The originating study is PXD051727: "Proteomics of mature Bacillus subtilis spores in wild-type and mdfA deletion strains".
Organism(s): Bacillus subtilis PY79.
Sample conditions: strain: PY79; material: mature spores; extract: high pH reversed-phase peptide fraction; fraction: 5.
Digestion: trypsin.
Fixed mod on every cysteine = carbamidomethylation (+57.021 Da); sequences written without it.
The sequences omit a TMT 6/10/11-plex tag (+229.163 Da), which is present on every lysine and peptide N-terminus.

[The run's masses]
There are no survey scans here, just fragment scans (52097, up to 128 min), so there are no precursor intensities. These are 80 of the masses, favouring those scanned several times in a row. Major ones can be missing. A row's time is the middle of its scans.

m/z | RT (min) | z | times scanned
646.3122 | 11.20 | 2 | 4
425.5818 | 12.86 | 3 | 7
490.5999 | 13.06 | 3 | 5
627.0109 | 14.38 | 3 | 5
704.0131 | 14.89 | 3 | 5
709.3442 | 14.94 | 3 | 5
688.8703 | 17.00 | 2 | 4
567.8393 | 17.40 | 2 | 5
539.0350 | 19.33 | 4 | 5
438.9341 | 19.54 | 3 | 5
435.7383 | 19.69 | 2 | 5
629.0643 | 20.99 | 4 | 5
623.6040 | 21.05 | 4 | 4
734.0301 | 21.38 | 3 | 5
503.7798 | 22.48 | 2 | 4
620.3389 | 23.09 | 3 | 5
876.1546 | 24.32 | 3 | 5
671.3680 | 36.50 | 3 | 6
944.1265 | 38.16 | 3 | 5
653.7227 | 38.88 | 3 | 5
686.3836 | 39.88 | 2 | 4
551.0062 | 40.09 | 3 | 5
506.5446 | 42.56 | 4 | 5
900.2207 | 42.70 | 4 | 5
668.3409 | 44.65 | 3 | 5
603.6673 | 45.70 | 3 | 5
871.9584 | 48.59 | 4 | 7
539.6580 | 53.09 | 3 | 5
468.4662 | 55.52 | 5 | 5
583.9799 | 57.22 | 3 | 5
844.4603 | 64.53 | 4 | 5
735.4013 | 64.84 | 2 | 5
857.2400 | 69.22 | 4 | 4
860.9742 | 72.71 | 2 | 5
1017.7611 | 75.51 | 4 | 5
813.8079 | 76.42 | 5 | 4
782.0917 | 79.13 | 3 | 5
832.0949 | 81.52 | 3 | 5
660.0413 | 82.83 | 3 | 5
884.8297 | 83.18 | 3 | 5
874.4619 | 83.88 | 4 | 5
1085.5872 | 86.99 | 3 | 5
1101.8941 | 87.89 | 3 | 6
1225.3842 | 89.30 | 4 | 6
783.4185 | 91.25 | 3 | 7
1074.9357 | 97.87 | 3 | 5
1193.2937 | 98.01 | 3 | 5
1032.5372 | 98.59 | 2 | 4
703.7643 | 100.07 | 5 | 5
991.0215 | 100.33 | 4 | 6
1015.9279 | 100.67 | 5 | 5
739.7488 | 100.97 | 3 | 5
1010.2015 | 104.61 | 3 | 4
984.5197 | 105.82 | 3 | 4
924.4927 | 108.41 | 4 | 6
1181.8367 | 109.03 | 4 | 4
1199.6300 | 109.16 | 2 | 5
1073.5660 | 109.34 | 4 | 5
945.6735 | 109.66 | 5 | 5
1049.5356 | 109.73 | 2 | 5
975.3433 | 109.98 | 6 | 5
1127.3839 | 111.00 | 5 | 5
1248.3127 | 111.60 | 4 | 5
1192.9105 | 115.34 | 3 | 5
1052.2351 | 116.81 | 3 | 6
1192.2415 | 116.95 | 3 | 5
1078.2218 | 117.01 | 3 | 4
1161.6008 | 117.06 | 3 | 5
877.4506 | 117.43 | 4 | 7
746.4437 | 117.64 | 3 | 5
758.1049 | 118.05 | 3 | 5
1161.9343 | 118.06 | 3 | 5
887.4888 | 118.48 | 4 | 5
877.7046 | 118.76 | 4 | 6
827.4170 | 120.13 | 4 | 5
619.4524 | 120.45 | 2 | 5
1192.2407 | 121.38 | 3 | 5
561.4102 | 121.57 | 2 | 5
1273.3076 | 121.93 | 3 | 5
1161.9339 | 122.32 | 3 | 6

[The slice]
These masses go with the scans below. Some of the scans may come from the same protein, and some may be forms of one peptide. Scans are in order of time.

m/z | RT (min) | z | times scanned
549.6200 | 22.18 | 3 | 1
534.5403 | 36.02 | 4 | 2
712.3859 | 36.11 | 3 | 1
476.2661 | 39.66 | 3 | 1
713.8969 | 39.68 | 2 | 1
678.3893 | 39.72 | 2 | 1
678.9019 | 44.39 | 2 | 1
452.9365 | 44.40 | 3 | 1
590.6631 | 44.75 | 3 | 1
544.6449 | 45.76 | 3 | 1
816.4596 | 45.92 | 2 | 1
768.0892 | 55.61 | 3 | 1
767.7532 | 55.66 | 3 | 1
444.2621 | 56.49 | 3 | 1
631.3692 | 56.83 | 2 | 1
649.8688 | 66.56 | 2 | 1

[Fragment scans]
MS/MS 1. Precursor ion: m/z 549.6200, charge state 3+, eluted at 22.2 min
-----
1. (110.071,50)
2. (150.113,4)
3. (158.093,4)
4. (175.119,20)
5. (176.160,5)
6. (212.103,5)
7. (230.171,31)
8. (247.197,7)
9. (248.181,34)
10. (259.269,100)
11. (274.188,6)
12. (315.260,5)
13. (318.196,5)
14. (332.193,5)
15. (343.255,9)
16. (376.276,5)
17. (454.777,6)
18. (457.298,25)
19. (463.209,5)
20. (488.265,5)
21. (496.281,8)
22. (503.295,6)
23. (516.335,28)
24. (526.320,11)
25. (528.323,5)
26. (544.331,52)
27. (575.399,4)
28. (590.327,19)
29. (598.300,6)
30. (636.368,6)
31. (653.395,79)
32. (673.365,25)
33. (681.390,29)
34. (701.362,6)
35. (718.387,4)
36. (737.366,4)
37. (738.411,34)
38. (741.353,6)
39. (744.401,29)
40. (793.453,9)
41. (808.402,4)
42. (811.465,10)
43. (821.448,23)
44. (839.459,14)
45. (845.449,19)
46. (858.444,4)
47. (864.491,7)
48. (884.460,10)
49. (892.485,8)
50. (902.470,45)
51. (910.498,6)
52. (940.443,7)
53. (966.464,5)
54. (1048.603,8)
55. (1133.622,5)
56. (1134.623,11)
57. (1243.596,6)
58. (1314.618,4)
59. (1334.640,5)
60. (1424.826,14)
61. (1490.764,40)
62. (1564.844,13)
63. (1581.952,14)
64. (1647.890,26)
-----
What each peak is: 175.12 (y1 +R); 503.30 (y4 +NTL); 590.33 (y5 +S); 737.37 (y6 +M[+15.9949]); 808.40 (y7 +A); 966.46 (y9 +GT); 343.26 (b1 +L); 457.30 (b2 +N); 544.33 (b3 +S); 681.39 (b4 +H); 738.41 (b5 +G); 839.46 (b6 +T); 910.50 (b7 +A); 158.09 (y1-NH3); 673.37 (y6-CH4SO); 744.40 (y7-CH4SO); 845.45 (y8-CH4SO); 902.47 (y9-CH4SO); 526.32 (b3-H2O); 332.19 (b4-H2O++); 821.45 (b6-H2O); 892.49 (b7-H2O); 315.26 (a1); 516.34 (a3); 653.40 (a4); 811.47 (a6); 110.07 (immonium H); 230.17 (cleaved tag)
Candidate peptides: {"LNSHGTAM[+15.9949]SNTLR": "99%"}
From: Uncharacterized MFS-type transporter YhcA (yhcA, P54585)

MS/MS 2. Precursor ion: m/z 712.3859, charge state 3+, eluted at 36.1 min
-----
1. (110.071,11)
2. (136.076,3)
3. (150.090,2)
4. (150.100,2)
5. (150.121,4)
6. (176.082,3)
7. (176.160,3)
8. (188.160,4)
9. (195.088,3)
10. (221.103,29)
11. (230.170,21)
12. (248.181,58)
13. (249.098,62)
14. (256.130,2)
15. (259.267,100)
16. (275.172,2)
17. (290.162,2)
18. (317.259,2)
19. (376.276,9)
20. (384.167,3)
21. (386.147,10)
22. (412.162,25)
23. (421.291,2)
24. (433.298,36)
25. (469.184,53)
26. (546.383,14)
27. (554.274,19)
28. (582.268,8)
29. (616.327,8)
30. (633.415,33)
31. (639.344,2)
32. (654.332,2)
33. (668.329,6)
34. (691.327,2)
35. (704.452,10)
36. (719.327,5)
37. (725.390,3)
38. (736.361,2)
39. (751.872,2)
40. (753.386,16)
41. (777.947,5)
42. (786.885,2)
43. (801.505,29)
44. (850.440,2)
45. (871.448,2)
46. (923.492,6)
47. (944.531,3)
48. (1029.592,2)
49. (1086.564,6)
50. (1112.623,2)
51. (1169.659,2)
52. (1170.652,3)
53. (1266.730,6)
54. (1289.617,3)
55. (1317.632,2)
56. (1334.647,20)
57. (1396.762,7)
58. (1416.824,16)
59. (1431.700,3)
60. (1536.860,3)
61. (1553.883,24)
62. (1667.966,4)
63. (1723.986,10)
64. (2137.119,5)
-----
What each peak is: 376.28 (y1 +K); 433.30 (y2 +G); 546.38 (y3 +I); 633.42 (y4 +S); 704.45 (y5 +A); 801.51 (y6 +P); 1029.59 (y8 +NN); 1334.65 (b10); 1431.70 (b11 +P); 751.87 (b12++ +A); 1112.62 (y9-H2O); 1169.66 (y10-H2O); 1317.63 (b10-NH3); 256.13 (internal-PAS); 110.07 (immonium H); 136.08 (immonium Y); 230.17 (cleaved tag)
Candidate peptides: {"Q[-17.0265]HYGIHGTNNPASIGK": "30%"}
From: Putative L,D-transpeptidase YkuD (ykuD, O34816), if the peptide is right

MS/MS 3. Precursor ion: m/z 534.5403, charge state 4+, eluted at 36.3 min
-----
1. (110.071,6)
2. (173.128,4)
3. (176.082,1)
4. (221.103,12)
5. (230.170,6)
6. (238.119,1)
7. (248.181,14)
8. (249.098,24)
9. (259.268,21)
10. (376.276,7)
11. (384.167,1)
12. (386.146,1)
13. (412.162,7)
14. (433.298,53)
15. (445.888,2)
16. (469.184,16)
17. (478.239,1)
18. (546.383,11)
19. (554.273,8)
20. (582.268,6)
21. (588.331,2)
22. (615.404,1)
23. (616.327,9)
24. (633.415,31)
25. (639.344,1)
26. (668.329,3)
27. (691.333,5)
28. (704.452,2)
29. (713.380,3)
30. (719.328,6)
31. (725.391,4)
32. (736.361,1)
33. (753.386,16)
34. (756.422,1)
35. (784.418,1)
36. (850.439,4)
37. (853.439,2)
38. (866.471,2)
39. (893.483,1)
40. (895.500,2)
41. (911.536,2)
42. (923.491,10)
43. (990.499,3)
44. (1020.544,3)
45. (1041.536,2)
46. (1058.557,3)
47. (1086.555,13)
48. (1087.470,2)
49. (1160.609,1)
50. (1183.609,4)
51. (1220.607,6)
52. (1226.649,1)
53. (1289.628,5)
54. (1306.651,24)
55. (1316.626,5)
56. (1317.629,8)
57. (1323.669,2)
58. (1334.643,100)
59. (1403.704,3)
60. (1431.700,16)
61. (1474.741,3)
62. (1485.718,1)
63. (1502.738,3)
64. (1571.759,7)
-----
What each peak is: 376.28 (y1 +K); 433.30 (y2 +G); 546.38 (y3 +I); 633.42 (y4 +S); 704.45 (y5 +A); 1220.61 (b9); 1334.64 (b10 +N); 1431.70 (b11 +P); 1502.74 (b12 +A); 615.40 (y4-H2O); 1316.63 (b10-H2O); 1317.63 (b10-NH3); 1485.72 (b12-NH3); 1571.76 (b13-H2O); 1306.65 (a10); 1403.70 (a11); 1474.74 (a12); 110.07 (immonium H); 230.17 (cleaved tag)
Candidate peptides: {"QHYGIHGTN[-17.0265]NPASIGK": "15%", "Q[-17.0265]HYGIHGTNNPASIGK": "15%", "QHYGIHGTNN[-17.0265]PASIGK": "5%"}
The peaks do not settle the modification site.
From: Putative L,D-transpeptidase YkuD (ykuD, O34816), if the peptide is right

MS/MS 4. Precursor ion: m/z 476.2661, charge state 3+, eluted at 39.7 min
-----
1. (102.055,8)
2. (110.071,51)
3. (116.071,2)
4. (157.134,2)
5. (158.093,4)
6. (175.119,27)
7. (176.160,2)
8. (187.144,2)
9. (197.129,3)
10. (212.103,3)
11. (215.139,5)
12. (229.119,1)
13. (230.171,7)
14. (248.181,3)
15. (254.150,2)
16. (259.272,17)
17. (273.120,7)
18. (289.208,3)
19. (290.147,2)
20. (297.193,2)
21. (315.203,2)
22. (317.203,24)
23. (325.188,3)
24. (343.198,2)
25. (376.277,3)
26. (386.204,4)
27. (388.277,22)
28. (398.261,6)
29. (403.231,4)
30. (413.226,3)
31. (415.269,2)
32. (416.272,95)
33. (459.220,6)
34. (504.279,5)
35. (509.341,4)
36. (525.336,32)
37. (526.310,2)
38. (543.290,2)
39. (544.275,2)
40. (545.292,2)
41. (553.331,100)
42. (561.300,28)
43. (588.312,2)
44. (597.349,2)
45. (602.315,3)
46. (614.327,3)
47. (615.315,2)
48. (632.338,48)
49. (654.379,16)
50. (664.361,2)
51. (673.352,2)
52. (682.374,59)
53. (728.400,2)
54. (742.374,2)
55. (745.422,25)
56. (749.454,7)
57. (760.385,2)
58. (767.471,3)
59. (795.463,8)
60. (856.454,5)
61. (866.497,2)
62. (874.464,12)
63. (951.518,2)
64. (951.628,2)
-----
What each peak is: 175.12 (y1 +R); 290.15 (y2 +D); 403.23 (y3 +L); 504.28 (y4 +T); 561.30 (y5 +G); 632.34 (y6 +A); 745.42 (y7 +L); 874.46 (y8 +E); 317.20 (b1 +S); 416.27 (b2 +V); 553.33 (b3 +H); 682.37 (b4 +E); 795.46 (b5 +L); 866.50 (b6 +A); 158.09 (y1-NH3); 273.12 (y2-NH3); 386.20 (y3-NH3); 543.29 (y5-H2O); 544.28 (y5-NH3); 614.33 (y6-H2O); 615.32 (y6-NH3); 728.40 (y7-NH3); 856.45 (y8-H2O); 398.26 (b2-H2O); 664.36 (b4-H2O); 289.21 (a1); 388.28 (a2); 525.34 (a3); 654.38 (a4); 187.14 (internal-TL-CO); 197.13 (internal-TL-H2O); 215.14 (internal-TL); 229.12 (internal-LD); 343.20 (internal-LAGT); 102.06 (immonium E); 110.07 (immonium H); 230.17 (cleaved tag)
Candidate peptides: {"SVHELAGTLDR": "99%"}
From: Enoyl-[acyl-carrier-protein] reductase [NADH] FabI (fabI, P54616)

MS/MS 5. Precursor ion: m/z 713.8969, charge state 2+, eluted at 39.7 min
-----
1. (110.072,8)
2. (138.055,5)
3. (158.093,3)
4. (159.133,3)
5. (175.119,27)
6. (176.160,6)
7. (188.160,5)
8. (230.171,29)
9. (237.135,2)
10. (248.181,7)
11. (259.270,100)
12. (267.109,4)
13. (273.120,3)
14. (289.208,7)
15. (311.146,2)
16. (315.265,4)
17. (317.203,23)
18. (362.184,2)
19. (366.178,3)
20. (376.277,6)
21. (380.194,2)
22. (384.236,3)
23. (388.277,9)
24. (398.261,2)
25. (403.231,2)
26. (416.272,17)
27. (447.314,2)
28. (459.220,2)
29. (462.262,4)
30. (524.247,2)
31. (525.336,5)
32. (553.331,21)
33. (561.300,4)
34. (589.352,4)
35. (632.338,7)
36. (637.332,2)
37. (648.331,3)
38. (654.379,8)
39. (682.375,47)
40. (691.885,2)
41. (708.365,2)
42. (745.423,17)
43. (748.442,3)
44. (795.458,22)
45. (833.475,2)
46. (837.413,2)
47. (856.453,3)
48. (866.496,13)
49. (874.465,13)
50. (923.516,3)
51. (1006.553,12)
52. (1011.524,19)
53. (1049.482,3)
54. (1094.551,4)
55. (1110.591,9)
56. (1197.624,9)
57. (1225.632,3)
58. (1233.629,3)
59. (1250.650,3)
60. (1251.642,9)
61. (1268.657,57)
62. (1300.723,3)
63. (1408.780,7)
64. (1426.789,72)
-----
The same neutral mass as scan 4, in a different charge state and at about the same time. Recurring here: that scan's b5, b6, y1, y3, y5, y6, y7 and y8.
What each peak is: 175.12 (y1 +R); 403.23 (y3 +LD); 561.30 (y5 +GT); 632.34 (y6 +A); 745.42 (y7 +L); 874.47 (y8 +E); 1011.52 (y9 +H); 1110.59 (y10 +V); 317.20 (b1 +S); 416.27 (b2 +V); 553.33 (b3 +H); 682.38 (b4 +E); 795.46 (b5 +L); 866.50 (b6 +A); 923.52 (b7 +G); 462.26 (b7++); 158.09 (y1-NH3); 273.12 (y2-NH3); 856.45 (y8-H2O); 398.26 (b2-H2O); 1006.55 (b8-H2O); 289.21 (a1); 388.28 (a2); 525.34 (a3); 654.38 (a4); 1426.79 (prec); 237.14 (internal-VH); 267.11 (internal-HE); 362.18 (internal-HEL-H2O); 366.18 (internal-VHE); 380.19 (internal-HEL); 110.07 (immonium H); 230.17 (cleaved tag)
Candidate peptides: {"SVHELAGTLDR": "99%"}
From: Enoyl-[acyl-carrier-protein] reductase [NADH] FabI (fabI, P54616)

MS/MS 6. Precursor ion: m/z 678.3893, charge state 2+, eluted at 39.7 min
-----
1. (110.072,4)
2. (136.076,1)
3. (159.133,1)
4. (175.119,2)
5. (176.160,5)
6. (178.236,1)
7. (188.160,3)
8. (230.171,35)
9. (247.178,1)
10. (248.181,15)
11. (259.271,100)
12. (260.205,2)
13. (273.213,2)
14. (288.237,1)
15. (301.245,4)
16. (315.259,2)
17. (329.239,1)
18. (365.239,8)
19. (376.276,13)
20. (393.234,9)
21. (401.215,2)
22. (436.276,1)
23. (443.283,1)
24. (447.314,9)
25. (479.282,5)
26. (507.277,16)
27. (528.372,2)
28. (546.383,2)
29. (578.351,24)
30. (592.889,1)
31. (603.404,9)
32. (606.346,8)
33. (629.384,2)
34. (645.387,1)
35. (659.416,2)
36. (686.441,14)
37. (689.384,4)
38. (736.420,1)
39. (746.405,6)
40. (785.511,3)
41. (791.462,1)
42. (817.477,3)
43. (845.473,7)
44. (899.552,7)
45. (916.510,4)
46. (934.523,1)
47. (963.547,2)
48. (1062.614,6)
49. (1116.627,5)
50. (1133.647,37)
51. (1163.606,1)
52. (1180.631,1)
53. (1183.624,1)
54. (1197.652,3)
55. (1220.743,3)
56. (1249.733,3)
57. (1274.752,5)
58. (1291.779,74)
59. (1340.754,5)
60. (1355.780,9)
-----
What each peak is: 376.28 (y1 +K); 447.31 (y2 +A); 546.38 (y3 +V); 603.40 (y4 +G); 963.55 (y7 +NVM[+15.9949]); 393.23 (b1 +Y); 507.28 (b2 +N); 606.35 (b3 +V); 528.37 (y3-H2O); 686.44 (y5-CH4SO); 785.51 (y6-CH4SO); 899.55 (y7-CH4SO); 689.38 (b4-CH4SO); 746.41 (b5-CH4SO); 845.47 (b6-CH4SO); 916.51 (b7-CH4SO); 365.24 (a1); 479.28 (a2); 578.35 (a3); 1355.78 (prec); 136.08 (immonium Y); 230.17 (cleaved tag)
Candidate peptides: {"YNVM[+15.9949]GVAK": "99%"}
From: Enoyl-[acyl-carrier-protein] reductase [NADH] FabI (fabI, P54616)

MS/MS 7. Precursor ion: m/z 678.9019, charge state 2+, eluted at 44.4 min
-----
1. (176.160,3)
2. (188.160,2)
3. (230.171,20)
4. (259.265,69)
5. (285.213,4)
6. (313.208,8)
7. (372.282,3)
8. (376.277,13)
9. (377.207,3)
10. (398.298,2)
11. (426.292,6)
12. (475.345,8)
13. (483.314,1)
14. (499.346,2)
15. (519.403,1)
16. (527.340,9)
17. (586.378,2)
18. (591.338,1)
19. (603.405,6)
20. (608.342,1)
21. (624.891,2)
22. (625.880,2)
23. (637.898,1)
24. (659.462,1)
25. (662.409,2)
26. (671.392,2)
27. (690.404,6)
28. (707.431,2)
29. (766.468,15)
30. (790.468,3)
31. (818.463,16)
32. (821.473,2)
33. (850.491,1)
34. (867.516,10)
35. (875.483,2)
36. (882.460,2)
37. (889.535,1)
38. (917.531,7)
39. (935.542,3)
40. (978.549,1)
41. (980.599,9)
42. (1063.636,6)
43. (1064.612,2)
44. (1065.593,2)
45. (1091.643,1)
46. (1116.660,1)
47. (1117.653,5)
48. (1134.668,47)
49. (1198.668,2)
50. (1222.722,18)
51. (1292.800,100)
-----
What each peak is: 376.28 (y1 +K); 475.35 (y2 +V); 603.41 (y3 +Q); 766.47 (y4 +Y); 867.52 (y5 +T); 980.60 (y6 +L); 377.21 (b1 +M[+15.9949]); 591.34 (b3 +LT); 882.46 (b5 +YQ); 586.38 (y3-NH3); 850.49 (y5-NH3); 426.29 (b2-CH4SO); 527.34 (b3-CH4SO); 690.40 (b4-CH4SO); 818.46 (b5-CH4SO); 917.53 (b6-CH4SO); 230.17 (cleaved tag)
Candidate peptides: {"M[+15.9949]LTYQVK": "99%"}
From: Putative L,D-transpeptidase YkuD (ykuD, O34816)

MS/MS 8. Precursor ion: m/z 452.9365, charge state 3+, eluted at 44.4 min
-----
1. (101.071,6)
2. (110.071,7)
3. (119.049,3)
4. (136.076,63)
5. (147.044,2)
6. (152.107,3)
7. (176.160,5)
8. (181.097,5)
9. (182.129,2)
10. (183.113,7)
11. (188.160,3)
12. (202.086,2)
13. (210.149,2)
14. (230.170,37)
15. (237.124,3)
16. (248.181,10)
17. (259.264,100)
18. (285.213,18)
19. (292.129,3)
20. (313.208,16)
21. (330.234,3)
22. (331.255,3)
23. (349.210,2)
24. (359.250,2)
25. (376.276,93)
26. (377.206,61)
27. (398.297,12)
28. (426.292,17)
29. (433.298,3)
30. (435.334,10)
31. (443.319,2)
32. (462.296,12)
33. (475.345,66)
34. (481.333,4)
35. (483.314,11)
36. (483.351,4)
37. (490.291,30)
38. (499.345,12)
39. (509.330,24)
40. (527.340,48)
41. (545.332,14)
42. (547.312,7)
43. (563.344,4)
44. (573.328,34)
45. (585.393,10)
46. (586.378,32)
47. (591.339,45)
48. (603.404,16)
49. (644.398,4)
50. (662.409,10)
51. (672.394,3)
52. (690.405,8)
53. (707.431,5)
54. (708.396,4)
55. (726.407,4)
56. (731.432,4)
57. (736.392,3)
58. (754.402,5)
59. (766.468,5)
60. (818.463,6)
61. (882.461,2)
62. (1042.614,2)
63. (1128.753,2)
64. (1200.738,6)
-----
Same neutral mass as scan 7, at another charge and at about the same time. Shared peaks include scan 7's b1, b3, b5, y1, y2, y3 and y4.
What each peak is: 376.28 (y1 +K); 475.35 (y2 +V); 603.40 (y3 +Q); 766.47 (y4 +Y); 377.21 (b1 +M[+15.9949]); 490.29 (b2 +L); 591.34 (b3 +T); 754.40 (b4 +Y); 882.46 (b5 +Q); 359.25 (y1-NH3); 585.39 (y3-H2O); 586.38 (y3-NH3); 426.29 (b2-CH4SO); 527.34 (b3-CH4SO); 573.33 (b3-H2O); 690.41 (b4-CH4SO); 736.39 (b4-H2O); 818.46 (b5-CH4SO); 349.21 (a1); 462.30 (a2); 563.34 (a3); 726.41 (a4); 292.13 (internal-YQ); 101.07 (immonium Q); 136.08 (immonium Y); 230.17 (cleaved tag)
Candidate peptides: {"M[+15.9949]LTYQVK": "99%"}
From: Putative L,D-transpeptidase YkuD (ykuD, O34816)

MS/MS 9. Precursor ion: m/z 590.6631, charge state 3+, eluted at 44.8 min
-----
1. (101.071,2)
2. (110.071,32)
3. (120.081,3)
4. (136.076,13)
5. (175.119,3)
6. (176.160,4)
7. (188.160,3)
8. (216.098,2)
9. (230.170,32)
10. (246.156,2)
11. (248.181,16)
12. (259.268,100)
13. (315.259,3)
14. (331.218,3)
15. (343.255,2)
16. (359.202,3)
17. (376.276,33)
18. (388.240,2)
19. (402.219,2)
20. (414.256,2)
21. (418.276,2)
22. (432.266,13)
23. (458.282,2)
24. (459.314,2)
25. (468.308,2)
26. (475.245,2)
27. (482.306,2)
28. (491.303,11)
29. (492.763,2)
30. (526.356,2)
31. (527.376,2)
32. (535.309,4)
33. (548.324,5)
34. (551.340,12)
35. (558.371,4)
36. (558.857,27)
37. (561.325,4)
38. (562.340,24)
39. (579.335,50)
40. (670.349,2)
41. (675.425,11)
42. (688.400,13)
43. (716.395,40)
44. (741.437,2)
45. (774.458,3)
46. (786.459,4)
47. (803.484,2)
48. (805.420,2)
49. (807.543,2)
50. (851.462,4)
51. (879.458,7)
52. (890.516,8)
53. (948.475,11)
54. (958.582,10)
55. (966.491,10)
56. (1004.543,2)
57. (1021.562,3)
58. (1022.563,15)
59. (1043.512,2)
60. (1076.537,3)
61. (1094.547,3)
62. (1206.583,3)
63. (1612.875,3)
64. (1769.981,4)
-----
What each peak is: 376.28 (y1 +K); 491.30 (y2 +D); 246.16 (y2++); 562.34 (y3 +A); 675.43 (y4 +I); 803.48 (y5 +Q); 890.52 (y6 +S); 331.22 (b1 +T); 432.27 (b2 +T); 579.34 (b3 +F); 716.40 (b4 +H); 879.46 (b5 +Y); 966.49 (b6 +S); 1094.55 (b7 +Q); 786.46 (y5-NH3); 414.26 (b2-H2O); 561.33 (b3-H2O); 948.48 (b6-H2O); 1076.54 (b7-H2O); 551.34 (a3); 688.40 (a4); 851.46 (a5); 216.10 (internal-SQ); 101.07 (immonium Q); 110.07 (immonium H); 120.08 (immonium F); 136.08 (immonium Y); 230.17 (cleaved tag)
Candidate peptides: {"TTFHYSQIADK as its M+1 isotope": "99%"}
From: Uncharacterized MFS-type transporter YhcA (yhcA, P54585)

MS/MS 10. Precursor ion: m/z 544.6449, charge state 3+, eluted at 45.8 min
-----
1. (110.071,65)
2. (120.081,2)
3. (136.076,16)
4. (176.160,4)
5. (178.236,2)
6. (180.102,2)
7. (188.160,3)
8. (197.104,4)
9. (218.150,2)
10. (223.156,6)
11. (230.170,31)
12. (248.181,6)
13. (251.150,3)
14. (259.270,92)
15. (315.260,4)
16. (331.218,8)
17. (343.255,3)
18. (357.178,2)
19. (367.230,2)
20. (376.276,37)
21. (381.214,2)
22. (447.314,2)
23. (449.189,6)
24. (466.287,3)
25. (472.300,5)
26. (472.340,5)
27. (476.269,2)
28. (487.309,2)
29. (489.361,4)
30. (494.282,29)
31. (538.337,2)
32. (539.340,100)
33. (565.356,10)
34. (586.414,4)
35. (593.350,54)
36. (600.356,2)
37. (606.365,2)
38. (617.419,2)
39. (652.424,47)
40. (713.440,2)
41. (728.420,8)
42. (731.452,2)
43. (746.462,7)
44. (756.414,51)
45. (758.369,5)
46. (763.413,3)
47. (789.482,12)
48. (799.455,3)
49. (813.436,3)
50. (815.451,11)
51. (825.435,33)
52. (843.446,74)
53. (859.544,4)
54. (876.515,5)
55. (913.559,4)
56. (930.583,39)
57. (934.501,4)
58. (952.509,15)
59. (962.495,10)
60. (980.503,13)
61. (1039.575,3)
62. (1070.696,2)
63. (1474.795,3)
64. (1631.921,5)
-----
What each peak is: 376.28 (y1 +K); 539.34 (y2 +Y); 652.42 (y3 +I); 789.48 (y4 +H); 876.52 (y5 +S); 1039.58 (y6 +Y); 331.22 (b1 +T); 494.28 (b2 +Y); 593.35 (b3 +V); 756.41 (b4 +Y); 843.45 (b5 +S); 980.50 (b6 +H); 476.27 (b2-H2O); 825.44 (b5-H2O); 962.50 (b6-H2O); 466.29 (a2); 565.36 (a3); 728.42 (a4); 815.45 (a5); 952.51 (a6); 1631.92 (prec); 223.16 (internal-HI-CO); 251.15 (internal-HI); 110.07 (immonium H); 136.08 (immonium Y); 230.17 (cleaved tag)
Candidate peptides: {"TYVYSHIYK": "99%"}
From: Uncharacterized MFS-type transporter YhcA (yhcA, P54585)

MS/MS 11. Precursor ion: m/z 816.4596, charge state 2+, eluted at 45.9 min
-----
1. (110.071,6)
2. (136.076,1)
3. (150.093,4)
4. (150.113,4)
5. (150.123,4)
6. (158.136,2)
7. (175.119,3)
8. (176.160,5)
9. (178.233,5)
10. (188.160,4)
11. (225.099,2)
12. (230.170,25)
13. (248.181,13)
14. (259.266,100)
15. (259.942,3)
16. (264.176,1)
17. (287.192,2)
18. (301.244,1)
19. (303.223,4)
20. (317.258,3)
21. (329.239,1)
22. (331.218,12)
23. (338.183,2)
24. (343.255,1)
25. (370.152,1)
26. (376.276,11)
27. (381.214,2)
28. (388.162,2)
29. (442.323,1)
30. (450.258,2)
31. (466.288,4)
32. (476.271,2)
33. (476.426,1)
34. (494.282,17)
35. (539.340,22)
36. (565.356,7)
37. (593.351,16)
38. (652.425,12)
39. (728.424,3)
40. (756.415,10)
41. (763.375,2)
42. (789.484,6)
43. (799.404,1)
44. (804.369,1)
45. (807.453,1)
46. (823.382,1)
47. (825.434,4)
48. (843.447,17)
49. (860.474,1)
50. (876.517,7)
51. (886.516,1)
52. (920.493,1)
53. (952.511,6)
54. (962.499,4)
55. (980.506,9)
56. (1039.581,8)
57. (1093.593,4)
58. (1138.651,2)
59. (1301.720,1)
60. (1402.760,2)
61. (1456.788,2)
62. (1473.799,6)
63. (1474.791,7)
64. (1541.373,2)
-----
The same neutral mass as scan 10, at another charge and at about the same time. Shared peaks include scan 10's b5, b6, y1, y2, y3, y4, y5 and y6.
What each peak is: 376.28 (y1 +K); 539.34 (y2 +Y); 652.43 (y3 +I); 789.48 (y4 +H); 876.52 (y5 +S); 1039.58 (y6 +Y); 1138.65 (y7 +V); 1301.72 (y8 +Y); 331.22 (b1 +T); 494.28 (b2 +Y); 593.35 (b3 +V); 756.42 (b4 +Y); 843.45 (b5 +S); 980.51 (b6 +H); 1093.59 (b7 +I); 476.27 (b2-H2O); 825.43 (b5-H2O); 962.50 (b6-H2O); 303.22 (a1); 466.29 (a2); 565.36 (a3); 728.42 (a4); 952.51 (a6); 807.45 (prec-H2O++); 225.10 (internal-SH); 338.18 (internal-SHI); 370.15 (internal-YSH-H2O); 388.16 (internal-YSH); 110.07 (immonium H); 136.08 (immonium Y); 230.17 (cleaved tag)
Candidate peptides: {"TYVYSHIYK": "90%"}
From: Uncharacterized MFS-type transporter YhcA (yhcA, P54585)

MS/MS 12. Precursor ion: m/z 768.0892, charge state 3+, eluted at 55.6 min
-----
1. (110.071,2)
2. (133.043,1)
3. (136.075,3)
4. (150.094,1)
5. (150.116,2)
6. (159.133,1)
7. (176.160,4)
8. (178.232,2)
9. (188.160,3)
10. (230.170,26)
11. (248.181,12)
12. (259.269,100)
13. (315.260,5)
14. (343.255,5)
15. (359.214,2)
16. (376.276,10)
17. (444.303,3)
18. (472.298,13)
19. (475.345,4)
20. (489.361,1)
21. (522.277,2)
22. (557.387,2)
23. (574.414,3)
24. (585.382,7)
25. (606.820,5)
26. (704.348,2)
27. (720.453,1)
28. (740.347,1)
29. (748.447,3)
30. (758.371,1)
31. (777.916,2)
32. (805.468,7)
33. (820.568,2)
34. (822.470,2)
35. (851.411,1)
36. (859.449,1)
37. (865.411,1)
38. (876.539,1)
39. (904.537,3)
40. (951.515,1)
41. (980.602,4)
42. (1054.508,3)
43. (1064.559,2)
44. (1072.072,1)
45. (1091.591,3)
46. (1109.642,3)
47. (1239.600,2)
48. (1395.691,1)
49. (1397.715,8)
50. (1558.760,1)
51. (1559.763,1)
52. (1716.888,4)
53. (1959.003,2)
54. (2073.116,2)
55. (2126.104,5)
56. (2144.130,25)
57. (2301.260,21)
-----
What each peak is: 376.28 (y1 +K); 820.57 (y3 +SK); 980.60 (y4 +C); 1109.64 (y5 +E); 1716.89 (y10); 1959.00 (y12 +EI); 343.26 (b1 +L); 472.30 (b2 +E); 585.38 (b3 +I); 748.45 (b4 +Y); 805.47 (b5 +G); 904.54 (b6 +V); 1064.56 (b7 +C); 315.26 (a1); 444.30 (a2); 557.39 (a3); 720.45 (a4); 876.54 (a6); 2301.26 (prec); 133.04 (immonium C(cam)); 136.08 (immonium Y); 230.17 (cleaved tag)
Candidate peptides: {"LEIYGVCQECSKK as its M+1 isotope": "99%"}
From: Peroxide operon regulator (perR, P71086)

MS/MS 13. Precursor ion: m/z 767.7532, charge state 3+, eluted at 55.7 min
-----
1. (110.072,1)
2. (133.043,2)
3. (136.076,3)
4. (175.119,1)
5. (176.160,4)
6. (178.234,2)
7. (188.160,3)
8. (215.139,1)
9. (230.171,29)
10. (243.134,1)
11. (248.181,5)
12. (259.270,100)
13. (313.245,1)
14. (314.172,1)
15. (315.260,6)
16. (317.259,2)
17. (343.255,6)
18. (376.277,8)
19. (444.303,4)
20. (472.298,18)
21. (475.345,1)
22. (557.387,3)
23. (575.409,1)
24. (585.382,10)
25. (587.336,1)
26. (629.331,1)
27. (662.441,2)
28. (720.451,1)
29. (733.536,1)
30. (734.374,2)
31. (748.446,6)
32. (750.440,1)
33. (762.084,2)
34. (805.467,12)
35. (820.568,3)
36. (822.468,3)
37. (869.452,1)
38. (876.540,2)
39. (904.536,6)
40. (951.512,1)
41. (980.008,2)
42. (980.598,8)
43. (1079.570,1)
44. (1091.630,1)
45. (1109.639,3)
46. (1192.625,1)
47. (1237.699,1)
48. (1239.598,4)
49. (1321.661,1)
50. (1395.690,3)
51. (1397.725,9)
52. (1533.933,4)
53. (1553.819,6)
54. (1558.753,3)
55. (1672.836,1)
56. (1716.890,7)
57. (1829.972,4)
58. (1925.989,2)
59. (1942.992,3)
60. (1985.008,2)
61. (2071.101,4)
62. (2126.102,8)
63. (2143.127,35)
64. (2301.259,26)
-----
What each peak is: 376.28 (y1 +K); 733.54 (y2 +K); 820.57 (y3 +S); 980.60 (y4 +C); 1109.64 (y5 +E); 1237.70 (y6 +Q); 1397.73 (y7 +C); 1553.82 (y9 +GV); 1716.89 (y10 +Y); 1829.97 (y11 +I); 980.01 (y12++ +E); 343.26 (b1 +L); 472.30 (b2 +E); 585.38 (b3 +I); 748.45 (b4 +Y); 805.47 (b5 +G); 904.54 (b6 +V); 1192.63 (b8 +CQ); 1321.66 (b9 +E); 1925.99 (b12 +CSK); 1091.63 (y5-H2O); 315.26 (a1); 444.30 (a2); 557.39 (a3); 720.45 (a4); 876.54 (a6); 762.08 (prec-NH3+++); 2301.26 (prec); 734.37 (internal-ECSK); 133.04 (immonium C(cam)); 136.08 (immonium Y); 230.17 (cleaved tag)
Candidate peptides: {"LEIYGVCQECSKK": "99%"}
From: Peroxide operon regulator (perR, P71086)

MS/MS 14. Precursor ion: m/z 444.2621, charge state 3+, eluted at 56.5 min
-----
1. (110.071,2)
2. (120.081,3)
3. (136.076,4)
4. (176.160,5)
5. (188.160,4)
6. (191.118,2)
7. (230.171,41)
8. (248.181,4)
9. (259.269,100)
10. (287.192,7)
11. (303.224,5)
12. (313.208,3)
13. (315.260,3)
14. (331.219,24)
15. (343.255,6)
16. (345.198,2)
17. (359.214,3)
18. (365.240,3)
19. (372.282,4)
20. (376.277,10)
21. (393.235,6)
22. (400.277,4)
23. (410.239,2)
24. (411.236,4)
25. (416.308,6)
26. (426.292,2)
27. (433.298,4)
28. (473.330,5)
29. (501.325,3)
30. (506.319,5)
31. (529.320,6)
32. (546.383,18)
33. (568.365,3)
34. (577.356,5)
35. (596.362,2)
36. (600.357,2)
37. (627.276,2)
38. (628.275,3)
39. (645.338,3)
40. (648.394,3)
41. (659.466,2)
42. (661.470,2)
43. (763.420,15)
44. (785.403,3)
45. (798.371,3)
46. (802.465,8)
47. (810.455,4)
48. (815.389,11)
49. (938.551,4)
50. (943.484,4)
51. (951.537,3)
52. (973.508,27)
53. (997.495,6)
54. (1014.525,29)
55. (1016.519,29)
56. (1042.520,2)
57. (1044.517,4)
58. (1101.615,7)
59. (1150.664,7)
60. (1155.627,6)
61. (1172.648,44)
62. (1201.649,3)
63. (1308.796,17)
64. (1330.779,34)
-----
What each peak is: 376.28 (y1 +K); 433.30 (y2 +G); 546.38 (y3 +L); 938.55 (y7); 393.24 (b1 +Y); 506.32 (b2 +L); 577.36 (b3 +A); 648.39 (b4 +A); 785.40 (b5 +D[+21.9819]); 365.24 (a1); 1330.78 (prec); 136.08 (immonium Y); 230.17 (cleaved tag)
Candidate peptides: {"YLAADLGK and a sodium ion in place of a proton (+21.982 Da), position not fixed by the fragments": "40%"}
From: Enoyl-[acyl-carrier-protein] reductase [NADH] FabI (fabI, P54616), if the peptide is right

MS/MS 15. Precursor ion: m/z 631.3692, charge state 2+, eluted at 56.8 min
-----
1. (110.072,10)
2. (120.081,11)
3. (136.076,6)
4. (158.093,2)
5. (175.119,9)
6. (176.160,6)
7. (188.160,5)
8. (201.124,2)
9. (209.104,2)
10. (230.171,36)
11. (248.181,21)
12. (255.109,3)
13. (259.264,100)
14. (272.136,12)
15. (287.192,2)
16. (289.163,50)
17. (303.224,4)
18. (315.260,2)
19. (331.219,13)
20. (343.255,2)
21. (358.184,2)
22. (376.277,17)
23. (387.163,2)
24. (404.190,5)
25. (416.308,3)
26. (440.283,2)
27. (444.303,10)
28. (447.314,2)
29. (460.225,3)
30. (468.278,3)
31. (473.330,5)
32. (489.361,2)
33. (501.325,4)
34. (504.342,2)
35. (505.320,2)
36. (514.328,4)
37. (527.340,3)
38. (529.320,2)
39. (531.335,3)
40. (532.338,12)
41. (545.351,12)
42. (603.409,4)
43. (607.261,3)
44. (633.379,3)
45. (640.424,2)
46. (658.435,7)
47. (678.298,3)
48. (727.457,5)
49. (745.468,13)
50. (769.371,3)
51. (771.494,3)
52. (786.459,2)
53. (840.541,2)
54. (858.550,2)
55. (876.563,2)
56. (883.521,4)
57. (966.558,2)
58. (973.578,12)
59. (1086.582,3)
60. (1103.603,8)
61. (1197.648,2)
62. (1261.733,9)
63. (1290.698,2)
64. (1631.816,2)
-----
What each peak is: 175.12 (y1 +R); 289.16 (y2 +N); 404.19 (y3 +N[+0.9840]); 331.22 (b1 +T); 444.30 (b2 +L); 545.35 (b3 +T); 658.44 (b4 +L); 745.47 (b5 +S); 858.55 (b6 +L); 973.58 (b7 +N[+0.9840]); 158.09 (y1-NH3); 272.14 (y2-NH3); 387.16 (y3-NH3); 527.34 (b3-H2O); 640.42 (b4-H2O); 727.46 (b5-H2O); 840.54 (b6-H2O); 303.22 (a1); 416.31 (a2); 1261.73 (prec); 230.17 (cleaved tag)
Candidate peptides: {"TLTLSLN[+0.9840]NR": "99%"}
From: Putative L,D-transpeptidase YkuD (ykuD, O34816)

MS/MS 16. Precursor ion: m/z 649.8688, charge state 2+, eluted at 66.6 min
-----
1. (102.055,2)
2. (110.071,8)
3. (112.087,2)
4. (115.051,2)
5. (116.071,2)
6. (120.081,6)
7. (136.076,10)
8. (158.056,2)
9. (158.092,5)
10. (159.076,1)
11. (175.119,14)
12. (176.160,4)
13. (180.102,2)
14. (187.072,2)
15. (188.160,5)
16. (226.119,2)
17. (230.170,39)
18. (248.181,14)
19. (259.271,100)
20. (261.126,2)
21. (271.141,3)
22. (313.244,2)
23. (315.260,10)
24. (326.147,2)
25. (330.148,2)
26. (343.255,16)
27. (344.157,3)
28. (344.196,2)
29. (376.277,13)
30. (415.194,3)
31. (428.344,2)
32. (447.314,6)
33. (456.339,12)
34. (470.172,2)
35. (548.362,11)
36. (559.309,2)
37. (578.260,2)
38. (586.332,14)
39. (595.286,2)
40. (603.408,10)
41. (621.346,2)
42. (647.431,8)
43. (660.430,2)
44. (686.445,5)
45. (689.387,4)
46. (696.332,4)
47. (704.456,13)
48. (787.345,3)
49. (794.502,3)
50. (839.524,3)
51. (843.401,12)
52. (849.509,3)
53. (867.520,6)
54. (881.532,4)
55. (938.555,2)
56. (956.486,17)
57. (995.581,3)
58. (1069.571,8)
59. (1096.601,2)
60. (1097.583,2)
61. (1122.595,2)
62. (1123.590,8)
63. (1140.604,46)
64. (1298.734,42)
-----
What each peak is: 175.12 (y1 +R); 595.29 (y5); 696.33 (y6 +T); 843.40 (y7 +F); 956.49 (y8 +I); 343.26 (b1 +L); 456.34 (b2 +I); 603.41 (b3 +F); 704.46 (b4 +T); 867.52 (b5 +Y); 938.56 (b6 +A); 995.58 (b7 +G); 158.09 (y1-NH3); 344.16 (y3-NH3); 415.19 (y4-NH3); 578.26 (y5-NH3); 686.45 (b4-H2O); 849.51 (b5-H2O); 315.26 (a1); 428.34 (a2); 839.52 (a5); 1298.73 (prec); 102.06 (immonium E); 112.09 (immonium R-NH3); 120.08 (immonium F); 136.08 (immonium Y); 230.17 (cleaved tag)
Candidate peptides: {"LIFTYAGER": "99%"}
From: Enoyl-[acyl-carrier-protein] reductase [NADH] FabI (fabI, P54616)

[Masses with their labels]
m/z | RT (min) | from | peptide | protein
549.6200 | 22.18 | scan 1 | LNSHGTAM[+15.9949]SNTLR | yhcA
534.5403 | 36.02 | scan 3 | QHYGIHGTN[-17.0265]NPASIGK (only a guess) | ykuD, if the peptide is right
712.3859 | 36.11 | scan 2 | Q[-17.0265]HYGIHGTNNPASIGK (only a guess) | ykuD, if the peptide is right
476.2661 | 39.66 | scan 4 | SVHELAGTLDR | fabI
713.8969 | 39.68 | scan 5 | SVHELAGTLDR | fabI
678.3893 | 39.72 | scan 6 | YNVM[+15.9949]GVAK | fabI
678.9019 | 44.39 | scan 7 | M[+15.9949]LTYQVK | ykuD
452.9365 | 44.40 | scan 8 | M[+15.9949]LTYQVK | ykuD
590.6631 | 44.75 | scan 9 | TTFHYSQIADK as its M+1 isotope | yhcA
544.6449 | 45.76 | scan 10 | TYVYSHIYK | yhcA
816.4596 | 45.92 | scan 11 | TYVYSHIYK | yhcA
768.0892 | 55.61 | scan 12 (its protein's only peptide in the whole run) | LEIYGVCQECSKK as its M+1 isotope | perR (rests on one peptide)
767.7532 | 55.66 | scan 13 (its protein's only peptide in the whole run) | LEIYGVCQECSKK | perR (rests on one peptide)
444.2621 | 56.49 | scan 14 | YLAADLGK + a sodium ion in place of a proton (+21.982 Da) (site open) (only a guess) | fabI, if the peptide is right
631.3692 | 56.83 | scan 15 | TLTLSLN[+0.9840]NR | ykuD
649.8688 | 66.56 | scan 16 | LIFTYAGER | fabI

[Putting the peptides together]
- Scans 1, 9, 10 and 11: 3 peptides of Uncharacterized MFS-type transporter YhcA (yhcA, P54585). These scans cover residues 391-403, 422-432 and 464-472 of its 532 residues.
- Scans 4, 5, 6 and 16: 3 peptides of Enoyl-[acyl-carrier-protein] reductase [NADH] FabI (fabI, P54616). These scans cover residues 36-44, 48-58 and 158-165 of its 258 residues. Scan 14 may belong here too.
- Scans 7, 8 and 15: 2 peptides of Putative L,D-transpeptidase YkuD (ykuD, O34816). These scans cover residues 1-7 and 66-74 of its 164 residues. Scans 2 and 3 may belong here too.